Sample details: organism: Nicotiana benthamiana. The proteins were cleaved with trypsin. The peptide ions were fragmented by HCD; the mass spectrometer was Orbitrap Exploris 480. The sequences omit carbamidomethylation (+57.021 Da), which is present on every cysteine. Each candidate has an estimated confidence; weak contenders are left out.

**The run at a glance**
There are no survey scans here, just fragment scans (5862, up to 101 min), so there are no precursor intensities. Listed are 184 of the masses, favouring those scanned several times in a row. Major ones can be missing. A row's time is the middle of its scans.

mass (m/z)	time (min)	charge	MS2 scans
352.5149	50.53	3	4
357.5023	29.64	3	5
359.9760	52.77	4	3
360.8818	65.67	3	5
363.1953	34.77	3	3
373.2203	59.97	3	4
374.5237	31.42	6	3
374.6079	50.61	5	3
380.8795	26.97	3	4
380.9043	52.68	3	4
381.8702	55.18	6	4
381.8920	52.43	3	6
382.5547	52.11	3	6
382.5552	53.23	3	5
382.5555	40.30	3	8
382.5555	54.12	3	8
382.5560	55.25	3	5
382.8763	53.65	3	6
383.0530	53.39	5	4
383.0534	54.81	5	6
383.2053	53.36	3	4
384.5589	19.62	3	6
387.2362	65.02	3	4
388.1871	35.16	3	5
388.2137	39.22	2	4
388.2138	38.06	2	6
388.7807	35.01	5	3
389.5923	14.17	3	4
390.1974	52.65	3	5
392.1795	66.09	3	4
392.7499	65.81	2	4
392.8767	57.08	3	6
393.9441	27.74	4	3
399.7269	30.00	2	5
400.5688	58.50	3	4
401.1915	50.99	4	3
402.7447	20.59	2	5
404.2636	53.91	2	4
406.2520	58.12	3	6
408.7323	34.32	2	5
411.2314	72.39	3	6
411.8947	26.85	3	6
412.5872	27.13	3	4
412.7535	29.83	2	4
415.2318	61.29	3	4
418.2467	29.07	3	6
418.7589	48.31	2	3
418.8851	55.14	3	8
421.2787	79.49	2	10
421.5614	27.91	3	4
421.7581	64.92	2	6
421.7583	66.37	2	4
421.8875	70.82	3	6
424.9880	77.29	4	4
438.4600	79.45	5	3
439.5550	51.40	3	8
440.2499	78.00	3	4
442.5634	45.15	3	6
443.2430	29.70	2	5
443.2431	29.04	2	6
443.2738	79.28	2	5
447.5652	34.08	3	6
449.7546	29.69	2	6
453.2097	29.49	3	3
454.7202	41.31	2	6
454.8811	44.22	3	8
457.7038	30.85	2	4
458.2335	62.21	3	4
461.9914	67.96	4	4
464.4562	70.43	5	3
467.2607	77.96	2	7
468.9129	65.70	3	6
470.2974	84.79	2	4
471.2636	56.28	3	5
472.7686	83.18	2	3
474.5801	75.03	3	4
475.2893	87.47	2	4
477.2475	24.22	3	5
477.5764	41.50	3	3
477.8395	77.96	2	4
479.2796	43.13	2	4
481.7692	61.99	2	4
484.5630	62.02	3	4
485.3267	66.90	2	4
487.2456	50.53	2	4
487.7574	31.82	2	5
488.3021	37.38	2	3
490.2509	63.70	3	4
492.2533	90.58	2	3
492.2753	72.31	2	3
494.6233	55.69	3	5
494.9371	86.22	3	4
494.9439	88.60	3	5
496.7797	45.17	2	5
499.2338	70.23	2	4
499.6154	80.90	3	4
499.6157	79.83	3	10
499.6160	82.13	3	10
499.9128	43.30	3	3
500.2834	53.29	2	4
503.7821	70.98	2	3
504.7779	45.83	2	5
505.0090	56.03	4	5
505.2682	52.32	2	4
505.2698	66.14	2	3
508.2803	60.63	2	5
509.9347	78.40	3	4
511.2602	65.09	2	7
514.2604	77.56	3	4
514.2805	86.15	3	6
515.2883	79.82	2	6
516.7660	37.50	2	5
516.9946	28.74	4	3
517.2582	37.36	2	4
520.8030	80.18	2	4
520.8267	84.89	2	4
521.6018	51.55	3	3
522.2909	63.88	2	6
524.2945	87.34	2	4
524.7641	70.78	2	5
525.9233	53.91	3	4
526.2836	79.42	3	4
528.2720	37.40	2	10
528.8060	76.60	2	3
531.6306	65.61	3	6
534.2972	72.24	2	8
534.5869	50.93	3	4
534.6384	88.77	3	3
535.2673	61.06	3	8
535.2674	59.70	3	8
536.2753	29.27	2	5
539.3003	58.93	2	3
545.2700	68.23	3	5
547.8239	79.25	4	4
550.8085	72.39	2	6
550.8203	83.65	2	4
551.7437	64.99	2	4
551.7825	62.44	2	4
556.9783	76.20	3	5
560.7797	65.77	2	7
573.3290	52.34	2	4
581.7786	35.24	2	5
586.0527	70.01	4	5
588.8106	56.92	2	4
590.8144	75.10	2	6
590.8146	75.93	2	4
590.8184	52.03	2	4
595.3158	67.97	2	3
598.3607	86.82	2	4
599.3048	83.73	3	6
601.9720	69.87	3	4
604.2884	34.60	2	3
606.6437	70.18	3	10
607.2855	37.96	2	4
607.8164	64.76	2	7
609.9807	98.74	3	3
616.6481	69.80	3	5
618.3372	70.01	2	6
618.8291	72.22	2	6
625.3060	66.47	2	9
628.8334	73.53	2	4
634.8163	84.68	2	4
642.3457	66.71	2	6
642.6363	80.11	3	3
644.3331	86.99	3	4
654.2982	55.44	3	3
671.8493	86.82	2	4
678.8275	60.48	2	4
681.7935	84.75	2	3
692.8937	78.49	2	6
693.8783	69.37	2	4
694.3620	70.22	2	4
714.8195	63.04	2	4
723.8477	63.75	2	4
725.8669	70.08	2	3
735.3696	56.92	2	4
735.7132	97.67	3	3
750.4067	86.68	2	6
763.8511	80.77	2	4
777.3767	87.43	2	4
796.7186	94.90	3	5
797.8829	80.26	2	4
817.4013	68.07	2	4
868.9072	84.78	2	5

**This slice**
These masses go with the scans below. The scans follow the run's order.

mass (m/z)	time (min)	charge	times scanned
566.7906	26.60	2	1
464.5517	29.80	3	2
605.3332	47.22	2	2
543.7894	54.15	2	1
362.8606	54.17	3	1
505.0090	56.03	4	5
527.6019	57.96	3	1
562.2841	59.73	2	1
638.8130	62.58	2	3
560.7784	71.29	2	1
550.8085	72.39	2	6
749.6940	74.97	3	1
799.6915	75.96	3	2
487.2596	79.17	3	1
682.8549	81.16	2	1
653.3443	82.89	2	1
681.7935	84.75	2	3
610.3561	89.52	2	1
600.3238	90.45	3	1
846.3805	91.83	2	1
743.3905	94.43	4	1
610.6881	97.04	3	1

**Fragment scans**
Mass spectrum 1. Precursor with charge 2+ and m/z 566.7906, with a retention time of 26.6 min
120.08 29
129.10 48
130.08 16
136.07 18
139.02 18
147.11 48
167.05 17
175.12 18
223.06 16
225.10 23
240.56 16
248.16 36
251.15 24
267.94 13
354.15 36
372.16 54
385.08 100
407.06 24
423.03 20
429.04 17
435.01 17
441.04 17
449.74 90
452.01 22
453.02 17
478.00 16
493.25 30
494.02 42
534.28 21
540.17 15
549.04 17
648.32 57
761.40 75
Explained peaks: 147.11 -> y1 +K | 248.16 -> y2 +T | 534.28 -> y5 +SAQ | 648.32 -> y6 +N | 761.40 -> y7 +L | 449.74 -> y8++ +H | 493.25 -> y9++ +S | 372.16 -> b3 +FSH | 129.10 -> y1-H2O | 130.08 -> y1-NH3 | 354.15 -> b3-H2O | 225.10 -> SH internal | 251.15 -> HL internal | 120.08 -> immonium F
Candidates, best first:
1) FSHLNSAQTK	0.99

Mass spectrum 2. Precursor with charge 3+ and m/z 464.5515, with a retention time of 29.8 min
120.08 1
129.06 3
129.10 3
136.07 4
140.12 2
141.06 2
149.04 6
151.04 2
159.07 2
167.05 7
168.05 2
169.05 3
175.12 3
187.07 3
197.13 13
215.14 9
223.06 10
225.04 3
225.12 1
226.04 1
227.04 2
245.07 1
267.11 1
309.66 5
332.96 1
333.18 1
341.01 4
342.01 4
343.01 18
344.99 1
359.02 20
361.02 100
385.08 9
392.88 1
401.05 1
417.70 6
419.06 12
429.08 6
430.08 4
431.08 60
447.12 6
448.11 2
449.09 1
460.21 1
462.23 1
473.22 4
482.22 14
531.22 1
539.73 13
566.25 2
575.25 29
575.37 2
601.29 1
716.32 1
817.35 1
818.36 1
Explained peaks: 175.12 -> y1 +R | 333.18 -> y3 +TG | 462.23 -> y4 +E | 309.66 -> y5++ +R | 417.70 -> y7++ +TD | 482.22 -> y8++ +E | 539.73 -> y9++ +D | 575.25 -> y10++ +A | 601.29 -> y5-NH3 | 716.32 -> y6-NH3 | 473.22 -> y8-H2O++ | 531.22 -> y9-NH3++ | 566.25 -> y10-H2O++ | 225.12 -> b2-H2O | 215.14 -> a2
Candidates, best first:
1) EIADETDRETGR	0.99

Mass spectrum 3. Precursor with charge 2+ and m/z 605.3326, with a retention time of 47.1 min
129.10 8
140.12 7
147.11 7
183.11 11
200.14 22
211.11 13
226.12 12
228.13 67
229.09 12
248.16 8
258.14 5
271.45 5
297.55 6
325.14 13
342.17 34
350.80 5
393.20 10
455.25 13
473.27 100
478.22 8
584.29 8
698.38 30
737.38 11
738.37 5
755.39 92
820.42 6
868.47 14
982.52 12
Explained peaks: 147.11 -> y1 +K | 248.16 -> y2 +T | 473.27 -> y5 +PGA | 698.38 -> y7 +PQ | 755.39 -> y8 +G | 868.47 -> y9 +L | 982.52 -> y10 +N | 228.13 -> b2 +LN | 342.17 -> b3 +N | 455.25 -> b4 +L | 737.38 -> b7 +GPQ | 129.10 -> y1-H2O | 584.29 -> y6-NH3 | 738.37 -> y8-NH3 | 211.11 -> b2-NH3 | 325.14 -> b3-NH3 | 200.14 -> a2 | 226.12 -> PQ internal | 229.09 -> NN internal
Candidates, best first:
1) LNNLGPQPGATK	0.99

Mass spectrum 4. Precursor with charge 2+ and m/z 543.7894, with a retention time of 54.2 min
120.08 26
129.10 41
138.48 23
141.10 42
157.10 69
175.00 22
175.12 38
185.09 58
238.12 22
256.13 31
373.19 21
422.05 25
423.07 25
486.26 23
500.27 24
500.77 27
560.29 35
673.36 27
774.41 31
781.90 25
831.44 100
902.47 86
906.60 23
Explained peaks: 175.12 -> y1 +R | 560.29 -> y4 +TFH | 774.41 -> y6 +TL | 831.44 -> y7 +G | 902.47 -> y8 +A | 500.27 -> y9++ +P | 185.09 -> b2 +SP | 256.13 -> b3 +A | 238.12 -> b3-H2O | 157.10 -> a2 | 120.08 -> immonium F | 500.77 -> y9++ M+1
Candidates, best first:
1) SPAGTLTFHR	0.99

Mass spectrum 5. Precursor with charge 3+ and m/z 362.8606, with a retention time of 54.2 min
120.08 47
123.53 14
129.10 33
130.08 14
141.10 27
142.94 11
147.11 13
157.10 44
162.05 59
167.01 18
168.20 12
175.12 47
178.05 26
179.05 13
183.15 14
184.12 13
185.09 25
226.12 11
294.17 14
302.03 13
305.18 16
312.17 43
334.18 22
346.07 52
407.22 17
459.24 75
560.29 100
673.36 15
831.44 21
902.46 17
Same neutral mass as scan 4, in a different charge state and at about the same time. Recurring here: that scan's b2, y1, y4, y7 and y8.
Explained peaks: 175.12 -> y1 +R | 312.17 -> y2 +H | 459.24 -> y3 +F | 560.29 -> y4 +T | 831.44 -> y7 +GTL | 902.46 -> y8 +A | 185.09 -> b2 +SP | 407.22 -> y7-H2O++ | 157.10 -> a2 | 226.12 -> PAG internal | 120.08 -> immonium F
Candidates, best first:
1) SPAGTLTFHR	0.99

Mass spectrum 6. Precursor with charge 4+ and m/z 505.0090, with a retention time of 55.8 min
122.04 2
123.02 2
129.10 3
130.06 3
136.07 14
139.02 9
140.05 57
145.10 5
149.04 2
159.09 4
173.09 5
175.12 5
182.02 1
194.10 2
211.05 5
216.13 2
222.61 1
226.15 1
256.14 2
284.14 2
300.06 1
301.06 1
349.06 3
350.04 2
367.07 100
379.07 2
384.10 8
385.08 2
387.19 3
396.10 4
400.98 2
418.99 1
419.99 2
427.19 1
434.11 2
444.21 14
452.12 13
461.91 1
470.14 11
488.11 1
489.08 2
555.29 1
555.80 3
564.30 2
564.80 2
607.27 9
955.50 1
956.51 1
Explained peaks: no assignments
Candidates, best first: no peptide assigned

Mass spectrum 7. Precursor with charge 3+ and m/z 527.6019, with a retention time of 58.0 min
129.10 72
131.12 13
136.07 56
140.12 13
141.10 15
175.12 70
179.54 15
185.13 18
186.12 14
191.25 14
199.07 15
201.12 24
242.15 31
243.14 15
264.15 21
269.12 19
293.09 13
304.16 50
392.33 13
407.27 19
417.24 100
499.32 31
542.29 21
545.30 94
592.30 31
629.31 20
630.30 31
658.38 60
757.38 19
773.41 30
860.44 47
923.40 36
Explained peaks: 175.12 -> y1 +R | 304.16 -> y2 +E | 417.24 -> y3 +L | 545.30 -> y4 +Q | 658.38 -> y5 +L | 773.41 -> y6 +D | 860.44 -> y7 +S | 592.30 -> b6 | 923.40 -> b9 +ESD | 264.15 -> y4-H2O++ | 186.12 -> KG internal | 242.15 -> LQ internal | 136.07 -> immonium Y
Candidates, best first:
1) YKGTAAESDLQLER	0.98

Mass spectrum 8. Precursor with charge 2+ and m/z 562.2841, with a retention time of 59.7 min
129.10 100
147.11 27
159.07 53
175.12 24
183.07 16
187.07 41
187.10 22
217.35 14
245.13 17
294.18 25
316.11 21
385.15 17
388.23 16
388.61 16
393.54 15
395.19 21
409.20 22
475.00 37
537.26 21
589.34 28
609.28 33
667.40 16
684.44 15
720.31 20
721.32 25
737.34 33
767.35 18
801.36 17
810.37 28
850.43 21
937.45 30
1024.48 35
Explained peaks: 147.11 -> y1 +K | 294.18 -> y2 +F | 409.20 -> y3 +D | 609.28 -> y5 +AE | 737.34 -> y6 +Q | 850.43 -> y7 +I | 937.45 -> y8 +S | 1024.48 -> y9 +S | 187.10 -> b2 +VS | 129.10 -> y1-H2O | 720.31 -> y6-NH3
Candidates, best first:
1) VSSIQAEDFK	0.99

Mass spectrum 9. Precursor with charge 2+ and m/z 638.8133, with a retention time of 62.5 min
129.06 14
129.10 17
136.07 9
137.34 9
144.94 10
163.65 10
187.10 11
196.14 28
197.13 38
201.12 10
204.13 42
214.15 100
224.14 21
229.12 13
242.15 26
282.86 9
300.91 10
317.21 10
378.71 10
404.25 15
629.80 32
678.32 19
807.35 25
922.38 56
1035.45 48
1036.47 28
Explained peaks: 204.13 -> y2 +GK | 317.21 -> y3 +L | 404.25 -> y4 +S | 678.32 -> y6 +NC | 807.35 -> y7 +E | 922.38 -> y8 +D | 1035.45 -> y9 +L | 242.15 -> b2 +QI | 129.10 -> y1-H2O | 187.10 -> y2-NH3 | 224.14 -> b2-H2O | 214.15 -> a2 | 629.80 -> precursor-H2O++ | 201.12 -> SL internal | 229.12 -> LD internal
Candidates, best first:
1) QILDENCSLGK	0.99

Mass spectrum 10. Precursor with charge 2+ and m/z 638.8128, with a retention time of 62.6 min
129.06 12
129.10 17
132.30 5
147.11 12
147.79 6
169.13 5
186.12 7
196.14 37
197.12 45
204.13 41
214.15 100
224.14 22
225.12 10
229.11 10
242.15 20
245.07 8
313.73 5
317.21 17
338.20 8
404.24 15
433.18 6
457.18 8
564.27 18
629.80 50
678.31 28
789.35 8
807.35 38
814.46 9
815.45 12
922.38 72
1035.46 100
The same precursor as scan 9 and at about the same time. Shared peaks include that scan's b2, y2, y3, y4, y6, y7, y8 and y9.
Explained peaks: 147.11 -> y1 +K | 204.13 -> y2 +G | 317.21 -> y3 +L | 404.24 -> y4 +S | 564.27 -> y5 +C | 678.31 -> y6 +N | 807.35 -> y7 +E | 922.38 -> y8 +D | 1035.46 -> y9 +L | 242.15 -> b2 +QI | 129.10 -> y1-H2O | 186.12 -> y2-H2O | 789.35 -> y7-H2O | 224.14 -> b2-H2O | 225.12 -> b2-NH3 | 338.20 -> b3-NH3 | 214.15 -> a2 | 629.80 -> precursor-H2O++ | 229.11 -> LD internal | 245.07 -> DE internal
Candidates, best first:
1) QILDENCSLGK	0.99

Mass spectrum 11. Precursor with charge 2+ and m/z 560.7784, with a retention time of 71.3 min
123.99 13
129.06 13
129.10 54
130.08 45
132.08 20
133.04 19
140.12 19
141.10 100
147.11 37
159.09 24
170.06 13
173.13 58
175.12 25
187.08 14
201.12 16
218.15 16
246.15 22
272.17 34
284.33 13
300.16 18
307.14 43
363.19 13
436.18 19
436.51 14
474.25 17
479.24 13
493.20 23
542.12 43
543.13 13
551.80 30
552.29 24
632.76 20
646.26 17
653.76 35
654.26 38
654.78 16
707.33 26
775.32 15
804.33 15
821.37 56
Explained peaks: 147.11 -> y1 +K | 307.14 -> y2 +C | 436.18 -> y3 +E | 493.20 -> y4 +G | 707.33 -> y6 +TL | 821.37 -> y7 +N | 300.16 -> b2 +LW | 129.10 -> y1-H2O | 130.08 -> y1-NH3 | 804.33 -> y7-NH3 | 272.17 -> a2 | 133.04 -> immonium C(cam) | 159.09 -> immonium W
Candidates, best first:
1) LWNTLGECK	0.95

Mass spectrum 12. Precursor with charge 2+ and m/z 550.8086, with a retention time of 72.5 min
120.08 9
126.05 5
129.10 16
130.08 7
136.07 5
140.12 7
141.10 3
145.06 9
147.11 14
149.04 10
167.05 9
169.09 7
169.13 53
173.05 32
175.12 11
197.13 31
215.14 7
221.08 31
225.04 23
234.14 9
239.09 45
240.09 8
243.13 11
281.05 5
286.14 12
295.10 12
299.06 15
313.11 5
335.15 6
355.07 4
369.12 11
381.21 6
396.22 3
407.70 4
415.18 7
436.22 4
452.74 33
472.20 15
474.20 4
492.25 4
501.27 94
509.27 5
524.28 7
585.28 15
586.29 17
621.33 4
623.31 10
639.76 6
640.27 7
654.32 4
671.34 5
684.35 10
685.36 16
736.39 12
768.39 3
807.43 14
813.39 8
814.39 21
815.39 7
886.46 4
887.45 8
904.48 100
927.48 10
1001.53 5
Explained peaks: 147.11 -> y1 +K | 234.14 -> y2 +S | 381.21 -> y3 +F | 509.27 -> y4 +Q | 623.31 -> y5 +N | 736.39 -> y6 +L | 807.43 -> y7 +A | 904.48 -> y8 +P | 452.74 -> y8++ | 1001.53 -> y9 +P | 501.27 -> y9++ | 197.13 -> b2 +VP | 129.10 -> y1-H2O | 130.08 -> y1-NH3 | 886.46 -> y8-H2O | 887.45 -> y8-NH3 | 169.13 -> a2 | 141.10 -> PA-CO internal | 169.09 -> PA internal | 396.22 -> PALN internal | 621.33 -> PPALNQ internal | 671.34 -> PALNQF internal | 120.08 -> immonium F
Candidates, best first:
1) VPPALNQFSK	0.99

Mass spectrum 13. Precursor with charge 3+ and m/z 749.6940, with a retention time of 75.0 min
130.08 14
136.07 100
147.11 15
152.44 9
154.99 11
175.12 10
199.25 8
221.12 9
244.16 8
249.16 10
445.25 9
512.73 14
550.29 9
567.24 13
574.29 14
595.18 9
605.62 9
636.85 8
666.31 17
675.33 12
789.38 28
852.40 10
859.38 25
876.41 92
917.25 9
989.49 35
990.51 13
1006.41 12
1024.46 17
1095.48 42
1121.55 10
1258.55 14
Explained peaks: 175.12 -> y1 +R | 445.25 -> y4 +NGV | 574.29 -> y5 +E | 675.33 -> y6 +T | 789.38 -> y7 +N | 876.41 -> y8 +S | 989.49 -> y9 +L | 666.31 -> b6 | 852.40 -> b8 +SV | 1024.46 -> b10 +DG | 512.73 -> b10++ | 1095.48 -> b11 +A | 1258.55 -> b12 +Y | 859.38 -> y8-NH3 | 136.07 -> immonium Y
Candidates, best first:
1) SQVHDVSVDGAYLSNTENGVR	0.99

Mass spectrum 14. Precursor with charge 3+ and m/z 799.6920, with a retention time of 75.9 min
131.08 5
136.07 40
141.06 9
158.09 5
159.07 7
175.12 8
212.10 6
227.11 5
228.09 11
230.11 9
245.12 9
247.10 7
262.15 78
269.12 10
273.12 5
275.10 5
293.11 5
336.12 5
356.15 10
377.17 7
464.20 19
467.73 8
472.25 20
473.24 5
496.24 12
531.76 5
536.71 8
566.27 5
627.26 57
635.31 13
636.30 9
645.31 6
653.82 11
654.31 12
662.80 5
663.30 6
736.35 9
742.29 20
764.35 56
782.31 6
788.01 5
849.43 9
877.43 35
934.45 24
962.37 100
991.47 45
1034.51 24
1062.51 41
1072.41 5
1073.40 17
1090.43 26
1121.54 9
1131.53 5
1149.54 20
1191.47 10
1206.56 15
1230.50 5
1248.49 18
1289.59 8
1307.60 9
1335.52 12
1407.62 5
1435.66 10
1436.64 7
Explained peaks: 175.12 -> y1 +R | 262.15 -> y2 +S | 377.17 -> y3 +D | 464.20 -> y4 +S | 627.26 -> y5 +Y | 742.29 -> y6 +D | 962.37 -> y8 +YG | 1090.43 -> y9 +Q | 1191.47 -> y10 +T | 1248.49 -> y11 +G | 1335.52 -> y12 +S | 472.25 -> b4 | 635.31 -> b5 +Y | 764.35 -> b6 +E | 877.43 -> b7 +L | 934.45 -> b8 +G | 467.73 -> b8++ | 991.47 -> b9 +G | 496.24 -> b9++ | 1062.51 -> b10 +A | 531.76 -> b10++ | 1149.54 -> b11 +S | 1206.56 -> b12 +G | 1307.60 -> b13 +T | 1435.66 -> b14 +Q | 158.09 -> y1-NH3 | 245.12 -> y2-NH3 | 1072.41 -> y9-H2O | 1073.40 -> y9-NH3 | 536.71 -> y9-H2O++ | 1230.50 -> y11-H2O | 227.11 -> b2-NH3 | 1131.53 -> b11-H2O | 566.27 -> b11-H2O++ | 1289.59 -> b13-H2O | 736.35 -> a6 | 849.43 -> a7 | 1034.51 -> a10 | 1121.54 -> a11 | 131.08 -> AS-CO internal | 141.06 -> AS-H2O internal | 159.07 -> AS internal | 212.10 -> TQ-H2O internal | 230.11 -> TQ internal | 273.12 -> GGAS internal | 275.10 -> YE-H2O internal | 293.11 -> YE internal | 336.12 -> YGD internal | 136.07 -> immonium Y
Candidates, best first:
1) SRLDYELGGASGTQYGDYSDSR	0.99

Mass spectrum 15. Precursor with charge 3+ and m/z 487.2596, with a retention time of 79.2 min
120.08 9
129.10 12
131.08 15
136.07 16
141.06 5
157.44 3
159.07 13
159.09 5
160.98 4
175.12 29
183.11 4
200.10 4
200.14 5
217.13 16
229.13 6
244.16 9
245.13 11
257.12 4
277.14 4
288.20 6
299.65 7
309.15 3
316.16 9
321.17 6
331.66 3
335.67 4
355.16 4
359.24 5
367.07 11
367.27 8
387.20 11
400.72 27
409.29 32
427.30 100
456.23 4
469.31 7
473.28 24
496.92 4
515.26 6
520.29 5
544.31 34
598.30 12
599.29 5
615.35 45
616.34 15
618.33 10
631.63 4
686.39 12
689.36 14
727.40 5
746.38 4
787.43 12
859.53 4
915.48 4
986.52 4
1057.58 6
Explained peaks: 175.12 -> y1 +R | 288.20 -> y2 +I | 359.24 -> y3 +A | 473.28 -> y4 +N | 544.31 -> y5 +A | 615.35 -> y6 +A | 686.39 -> y7 +A | 787.43 -> y8 +T | 915.48 -> y9 +Q | 986.52 -> y10 +A | 1057.58 -> y11 +A | 159.07 -> b2 +GT | 520.29 -> y11-H2O++ | 141.06 -> b2-H2O | 131.08 -> a2 | 257.12 -> AAN internal | 316.16 -> PFA internal | 387.20 -> PFAA internal | 515.26 -> PFAAQ internal | 120.08 -> immonium F
Candidates, best first:
1) GTPFAAQTAAANAIR	0.99

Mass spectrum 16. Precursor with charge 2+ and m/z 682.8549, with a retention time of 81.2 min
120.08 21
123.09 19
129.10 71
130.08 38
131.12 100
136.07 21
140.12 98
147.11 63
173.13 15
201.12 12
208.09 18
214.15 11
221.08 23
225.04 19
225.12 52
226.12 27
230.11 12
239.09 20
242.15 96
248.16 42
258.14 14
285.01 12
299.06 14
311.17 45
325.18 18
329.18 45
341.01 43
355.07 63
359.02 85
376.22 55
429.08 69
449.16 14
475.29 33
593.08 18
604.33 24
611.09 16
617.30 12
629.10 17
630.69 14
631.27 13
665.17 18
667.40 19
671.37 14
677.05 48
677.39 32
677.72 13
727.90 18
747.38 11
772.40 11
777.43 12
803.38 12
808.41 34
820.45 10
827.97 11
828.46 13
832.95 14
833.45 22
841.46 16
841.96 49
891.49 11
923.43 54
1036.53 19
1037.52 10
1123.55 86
Explained peaks: 147.11 -> y1 +K | 376.22 -> y3 +TQ | 475.29 -> y4 +V | 604.33 -> y5 +E | 808.41 -> y7 +GF | 923.43 -> y8 +D | 1036.53 -> y9 +I | 1123.55 -> y10 +S | 242.15 -> b2 +LQ | 329.18 -> b3 +S | 129.10 -> y1-H2O | 130.08 -> y1-NH3 | 258.14 -> y2-NH3 | 617.30 -> y11-H2O++ | 225.12 -> b2-NH3 | 311.17 -> b3-H2O | 214.15 -> a2 | 120.08 -> immonium F
Candidates, best first:
1) LQSIDGFEVTQK	0.99

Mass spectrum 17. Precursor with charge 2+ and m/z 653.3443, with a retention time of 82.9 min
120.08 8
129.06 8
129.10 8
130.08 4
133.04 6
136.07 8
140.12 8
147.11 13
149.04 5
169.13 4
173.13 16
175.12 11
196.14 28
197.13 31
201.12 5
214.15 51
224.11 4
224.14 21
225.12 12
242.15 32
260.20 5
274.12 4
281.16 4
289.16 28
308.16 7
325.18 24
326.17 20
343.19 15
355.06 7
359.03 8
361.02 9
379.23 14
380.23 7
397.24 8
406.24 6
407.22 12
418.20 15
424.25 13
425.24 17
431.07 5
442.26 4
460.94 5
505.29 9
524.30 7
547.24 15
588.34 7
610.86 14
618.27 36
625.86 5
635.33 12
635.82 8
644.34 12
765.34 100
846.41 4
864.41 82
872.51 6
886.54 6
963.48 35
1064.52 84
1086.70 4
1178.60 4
Explained peaks: 175.12 -> y1 +R | 289.16 -> y2 +N | 418.20 -> y3 +E | 547.24 -> y4 +E | 618.27 -> y5 +A | 765.34 -> y6 +F | 864.41 -> y7 +V | 963.48 -> y8 +V | 1064.52 -> y9 +T | 242.15 -> b2 +QL | 343.19 -> b3 +T | 442.26 -> b4 +V | 224.14 -> b2-H2O | 225.12 -> b2-NH3 | 325.18 -> b3-H2O | 326.17 -> b3-NH3 | 424.25 -> b4-H2O | 425.24 -> b4-NH3 | 524.30 -> b5-NH3 | 214.15 -> a2 | 644.34 -> precursor-H2O++ | 173.13 -> TV-CO internal | 201.12 -> TV internal | 120.08 -> immonium F
Candidates, best first:
1) QLTVVFAEENR	0.99

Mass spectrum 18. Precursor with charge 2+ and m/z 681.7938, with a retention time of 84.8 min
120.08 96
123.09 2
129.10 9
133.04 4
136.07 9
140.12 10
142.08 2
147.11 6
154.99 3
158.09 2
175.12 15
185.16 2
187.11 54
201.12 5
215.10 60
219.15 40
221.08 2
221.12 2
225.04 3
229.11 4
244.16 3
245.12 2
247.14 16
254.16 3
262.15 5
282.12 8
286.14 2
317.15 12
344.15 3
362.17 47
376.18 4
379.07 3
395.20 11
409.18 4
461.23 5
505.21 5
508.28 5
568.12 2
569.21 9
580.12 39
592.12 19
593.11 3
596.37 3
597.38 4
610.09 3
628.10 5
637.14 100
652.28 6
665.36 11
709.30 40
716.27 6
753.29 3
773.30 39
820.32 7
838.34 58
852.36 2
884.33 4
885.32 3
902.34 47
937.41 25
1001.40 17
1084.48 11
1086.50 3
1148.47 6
Explained peaks: 175.12 -> y1 +R | 262.15 -> y2 +S | 409.18 -> y3 +M(+15.99) | 569.21 -> y4 +C | 716.27 -> y5 +F | 773.30 -> y6 +G | 902.34 -> y7 +E | 1001.40 -> y8 +V | 1148.47 -> y9 +F | 215.10 -> b2 +DV | 362.17 -> b3 +F | 461.23 -> b4 +V | 158.09 -> y1-NH3 | 245.12 -> y2-NH3 | 505.21 -> y4-CH4SO | 652.28 -> y5-CH4SO | 709.30 -> y6-CH4SO | 838.34 -> y7-CH4SO | 884.33 -> y7-H2O | 937.41 -> y8-CH4SO | 1084.48 -> y9-CH4SO | 187.11 -> a2 | 201.12 -> VE-CO internal | 219.15 -> VF-CO internal | 229.11 -> VE internal | 247.14 -> VF internal | 286.14 -> VEG internal | 376.18 -> FVE internal | 120.08 -> immonium F | 133.04 -> immonium C(cam)
Candidates, best first:
1) DVFVEGFCM(+15.99)SR	0.99

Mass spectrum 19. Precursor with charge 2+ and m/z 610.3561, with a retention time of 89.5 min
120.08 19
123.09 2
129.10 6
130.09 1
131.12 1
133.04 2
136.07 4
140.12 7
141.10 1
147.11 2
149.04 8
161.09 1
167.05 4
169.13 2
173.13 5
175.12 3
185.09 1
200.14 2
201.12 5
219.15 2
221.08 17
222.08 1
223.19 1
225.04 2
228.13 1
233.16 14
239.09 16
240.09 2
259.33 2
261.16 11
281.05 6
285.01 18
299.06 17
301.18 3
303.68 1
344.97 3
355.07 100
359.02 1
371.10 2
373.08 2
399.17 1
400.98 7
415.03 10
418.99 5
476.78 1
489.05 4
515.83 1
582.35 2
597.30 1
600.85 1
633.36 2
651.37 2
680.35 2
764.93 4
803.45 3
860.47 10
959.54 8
Explained peaks: 147.11 -> y1 +K | 633.36 -> y6 | 803.45 -> y8 +GL | 860.47 -> y9 +G | 959.54 -> y10 +V | 261.16 -> b2 +IF | 129.10 -> y1-H2O | 130.09 -> y1-NH3 | 233.16 -> a2 | 120.08 -> immonium F
Candidates, best first:
1) IFVGGLSANLTK	0.90

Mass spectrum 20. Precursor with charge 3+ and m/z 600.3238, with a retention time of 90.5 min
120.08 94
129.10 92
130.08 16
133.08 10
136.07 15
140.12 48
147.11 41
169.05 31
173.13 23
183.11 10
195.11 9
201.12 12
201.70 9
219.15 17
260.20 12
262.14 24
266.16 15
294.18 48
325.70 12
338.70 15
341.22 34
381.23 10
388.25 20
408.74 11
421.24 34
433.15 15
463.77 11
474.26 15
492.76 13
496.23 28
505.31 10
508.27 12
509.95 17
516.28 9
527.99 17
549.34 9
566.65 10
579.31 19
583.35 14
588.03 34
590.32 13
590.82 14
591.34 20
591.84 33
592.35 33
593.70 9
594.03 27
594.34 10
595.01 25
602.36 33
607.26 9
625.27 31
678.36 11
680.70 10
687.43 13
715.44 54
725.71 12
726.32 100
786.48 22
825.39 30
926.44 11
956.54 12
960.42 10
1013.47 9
Explained peaks: 147.11 -> y1 +K | 294.18 -> y2 +F | 496.23 -> y4 +SD | 625.27 -> y5 +E | 726.32 -> y6 +T | 825.39 -> y7 +V | 926.44 -> y8 +T | 1013.47 -> y9 +S | 602.36 -> b6 | 715.44 -> b7 +L | 786.48 -> b8 +A | 129.10 -> y1-H2O | 130.08 -> y1-NH3 | 607.26 -> y5-H2O | 956.54 -> b10-H2O | 433.15 -> TESD internal | 120.08 -> immonium F
Candidates, best first:
1) KIFVGGLASTVTESDFK	0.70
2) KLFVGGLASTVTESDFK	0.30
Leucine and isoleucine cannot be told apart here.

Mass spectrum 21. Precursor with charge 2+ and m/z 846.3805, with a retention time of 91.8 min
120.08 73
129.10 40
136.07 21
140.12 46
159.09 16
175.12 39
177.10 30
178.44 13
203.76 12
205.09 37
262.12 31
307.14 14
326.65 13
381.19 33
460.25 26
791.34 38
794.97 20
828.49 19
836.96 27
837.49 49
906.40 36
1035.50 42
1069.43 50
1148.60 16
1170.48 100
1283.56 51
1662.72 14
Explained peaks: 175.12 -> y1 +R | 460.25 -> y4 +AVD | 791.34 -> y7 +SED | 1069.43 -> y9 +YD | 1170.48 -> y10 +T | 1283.56 -> y11 +I | 205.09 -> b2 +GF | 262.12 -> b3 +G | 177.10 -> a2 | 120.08 -> immonium F | 136.07 -> immonium Y
Candidates, best first:
1) GFGFITYDSEDAVDR	0.99

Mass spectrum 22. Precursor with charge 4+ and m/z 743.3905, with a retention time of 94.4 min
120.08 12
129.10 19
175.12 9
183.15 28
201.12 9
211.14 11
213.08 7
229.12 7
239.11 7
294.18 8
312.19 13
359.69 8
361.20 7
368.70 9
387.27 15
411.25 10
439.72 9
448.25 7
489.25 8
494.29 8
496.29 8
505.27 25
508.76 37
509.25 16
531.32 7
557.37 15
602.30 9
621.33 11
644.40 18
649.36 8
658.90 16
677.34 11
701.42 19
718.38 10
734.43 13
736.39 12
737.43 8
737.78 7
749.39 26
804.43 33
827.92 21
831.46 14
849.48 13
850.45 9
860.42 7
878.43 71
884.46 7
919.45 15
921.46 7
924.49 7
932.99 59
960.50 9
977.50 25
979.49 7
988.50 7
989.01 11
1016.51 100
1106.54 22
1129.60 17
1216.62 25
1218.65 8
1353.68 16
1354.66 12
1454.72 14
Explained peaks: 175.12 -> y1 +R | 387.27 -> y3 +VL | 557.37 -> y5 +GI | 644.40 -> y6 +S | 804.43 -> y7 +C | 919.45 -> y8 +D | 1016.51 -> y9 +P | 508.76 -> y9++ | 1129.60 -> y10 +I | 1216.62 -> y11 +S | 1353.68 -> y12 +H | 677.34 -> y12++ | 1454.72 -> y13 +T | 827.92 -> y15++ +TV | 884.46 -> y16++ +I | 932.99 -> y17++ +P | 448.25 -> b4 | 505.27 -> b5 +G | 749.39 -> b7 +PF | 878.43 -> b8 +E | 439.72 -> b8++ | 977.50 -> b9 +V | 489.25 -> b9++ | 1106.54 -> b10 +E | 602.30 -> b11++ +P | 921.46 -> b17++ | 924.49 -> y17-NH3++ | 988.50 -> y18-H2O++ | 989.01 -> y18-NH3++ | 860.42 -> b8-H2O | 183.15 -> PI-CO internal | 201.12 -> TV internal | 211.14 -> PI internal | 213.08 -> PD internal | 229.12 -> EV internal | 239.11 -> TH internal | 294.18 -> PIT-H2O internal | 312.19 -> PIT internal | 649.36 -> PITVTH internal | 120.08 -> immonium F
Candidates, best first:
1) KFTAGPFEVEPITVTHSIPDCSGIVLR	0.99

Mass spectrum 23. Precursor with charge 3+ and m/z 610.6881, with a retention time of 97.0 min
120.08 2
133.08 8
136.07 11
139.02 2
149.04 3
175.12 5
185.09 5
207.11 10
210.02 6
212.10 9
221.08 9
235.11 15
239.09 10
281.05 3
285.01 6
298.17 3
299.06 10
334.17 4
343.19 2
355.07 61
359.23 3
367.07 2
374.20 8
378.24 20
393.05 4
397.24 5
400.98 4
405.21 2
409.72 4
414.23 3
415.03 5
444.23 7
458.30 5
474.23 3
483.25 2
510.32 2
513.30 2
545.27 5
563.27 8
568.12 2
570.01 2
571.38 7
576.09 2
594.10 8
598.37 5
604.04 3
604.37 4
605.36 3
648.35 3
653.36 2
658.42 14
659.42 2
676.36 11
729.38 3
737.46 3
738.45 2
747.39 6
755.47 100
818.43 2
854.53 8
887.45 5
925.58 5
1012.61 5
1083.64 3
Explained peaks: 175.12 -> y1 +R | 359.23 -> y3 +LA | 458.30 -> y4 +V | 571.38 -> y5 +L | 658.42 -> y6 +S | 755.47 -> y7 +P | 378.24 -> y7++ | 854.53 -> y8 +V | 925.58 -> y9 +A | 1012.61 -> y10 +S | 1083.64 -> y11 +A | 235.11 -> b2 +YA | 334.17 -> b3 +V | 405.21 -> b4 +A | 563.27 -> b6 +SA | 676.36 -> b7 +I | 747.39 -> b8 +A | 818.43 -> b9 +A | 737.46 -> y7-H2O | 738.45 -> y7-NH3 | 474.23 -> b5-H2O | 545.27 -> b6-H2O | 729.38 -> b8-H2O | 887.45 -> b10-H2O | 207.11 -> a2 | 185.09 -> PS internal | 298.17 -> PSL internal | 343.19 -> ASAI internal | 397.24 -> VPSL internal | 136.07 -> immonium Y
Candidates, best first:
1) YAVASAIAASAVPSLVLAR	0.99

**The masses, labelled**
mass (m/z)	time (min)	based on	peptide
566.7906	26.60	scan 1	FSHLNSAQTK
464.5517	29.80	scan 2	EIADETDRETGR
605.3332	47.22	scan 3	LNNLGPQPGATK
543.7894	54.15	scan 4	SPAGTLTFHR
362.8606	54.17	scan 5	SPAGTLTFHR
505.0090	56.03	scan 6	unknown
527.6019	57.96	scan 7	YKGTAAESDLQLER
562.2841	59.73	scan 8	VSSIQAEDFK
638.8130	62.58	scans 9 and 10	QILDENCSLGK
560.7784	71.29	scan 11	LWNTLGECK
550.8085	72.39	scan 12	VPPALNQFSK
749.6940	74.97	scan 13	SQVHDVSVDGAYLSNTENGVR
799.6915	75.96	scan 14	SRLDYELGGASGTQYGDYSDSR
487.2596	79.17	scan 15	GTPFAAQTAAANAIR
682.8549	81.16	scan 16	LQSIDGFEVTQK
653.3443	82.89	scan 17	QLTVVFAEENR
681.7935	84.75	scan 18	DVFVEGFCM(+15.99)SR
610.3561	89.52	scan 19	IFVGGLSANLTK
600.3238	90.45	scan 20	KIFVGGLASTVTESDFK (I or L uncertain)
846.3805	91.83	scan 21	GFGFITYDSEDAVDR
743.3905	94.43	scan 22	KFTAGPFEVEPITVTHSIPDCSGIVLR
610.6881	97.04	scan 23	YAVASAIAASAVPSLVLAR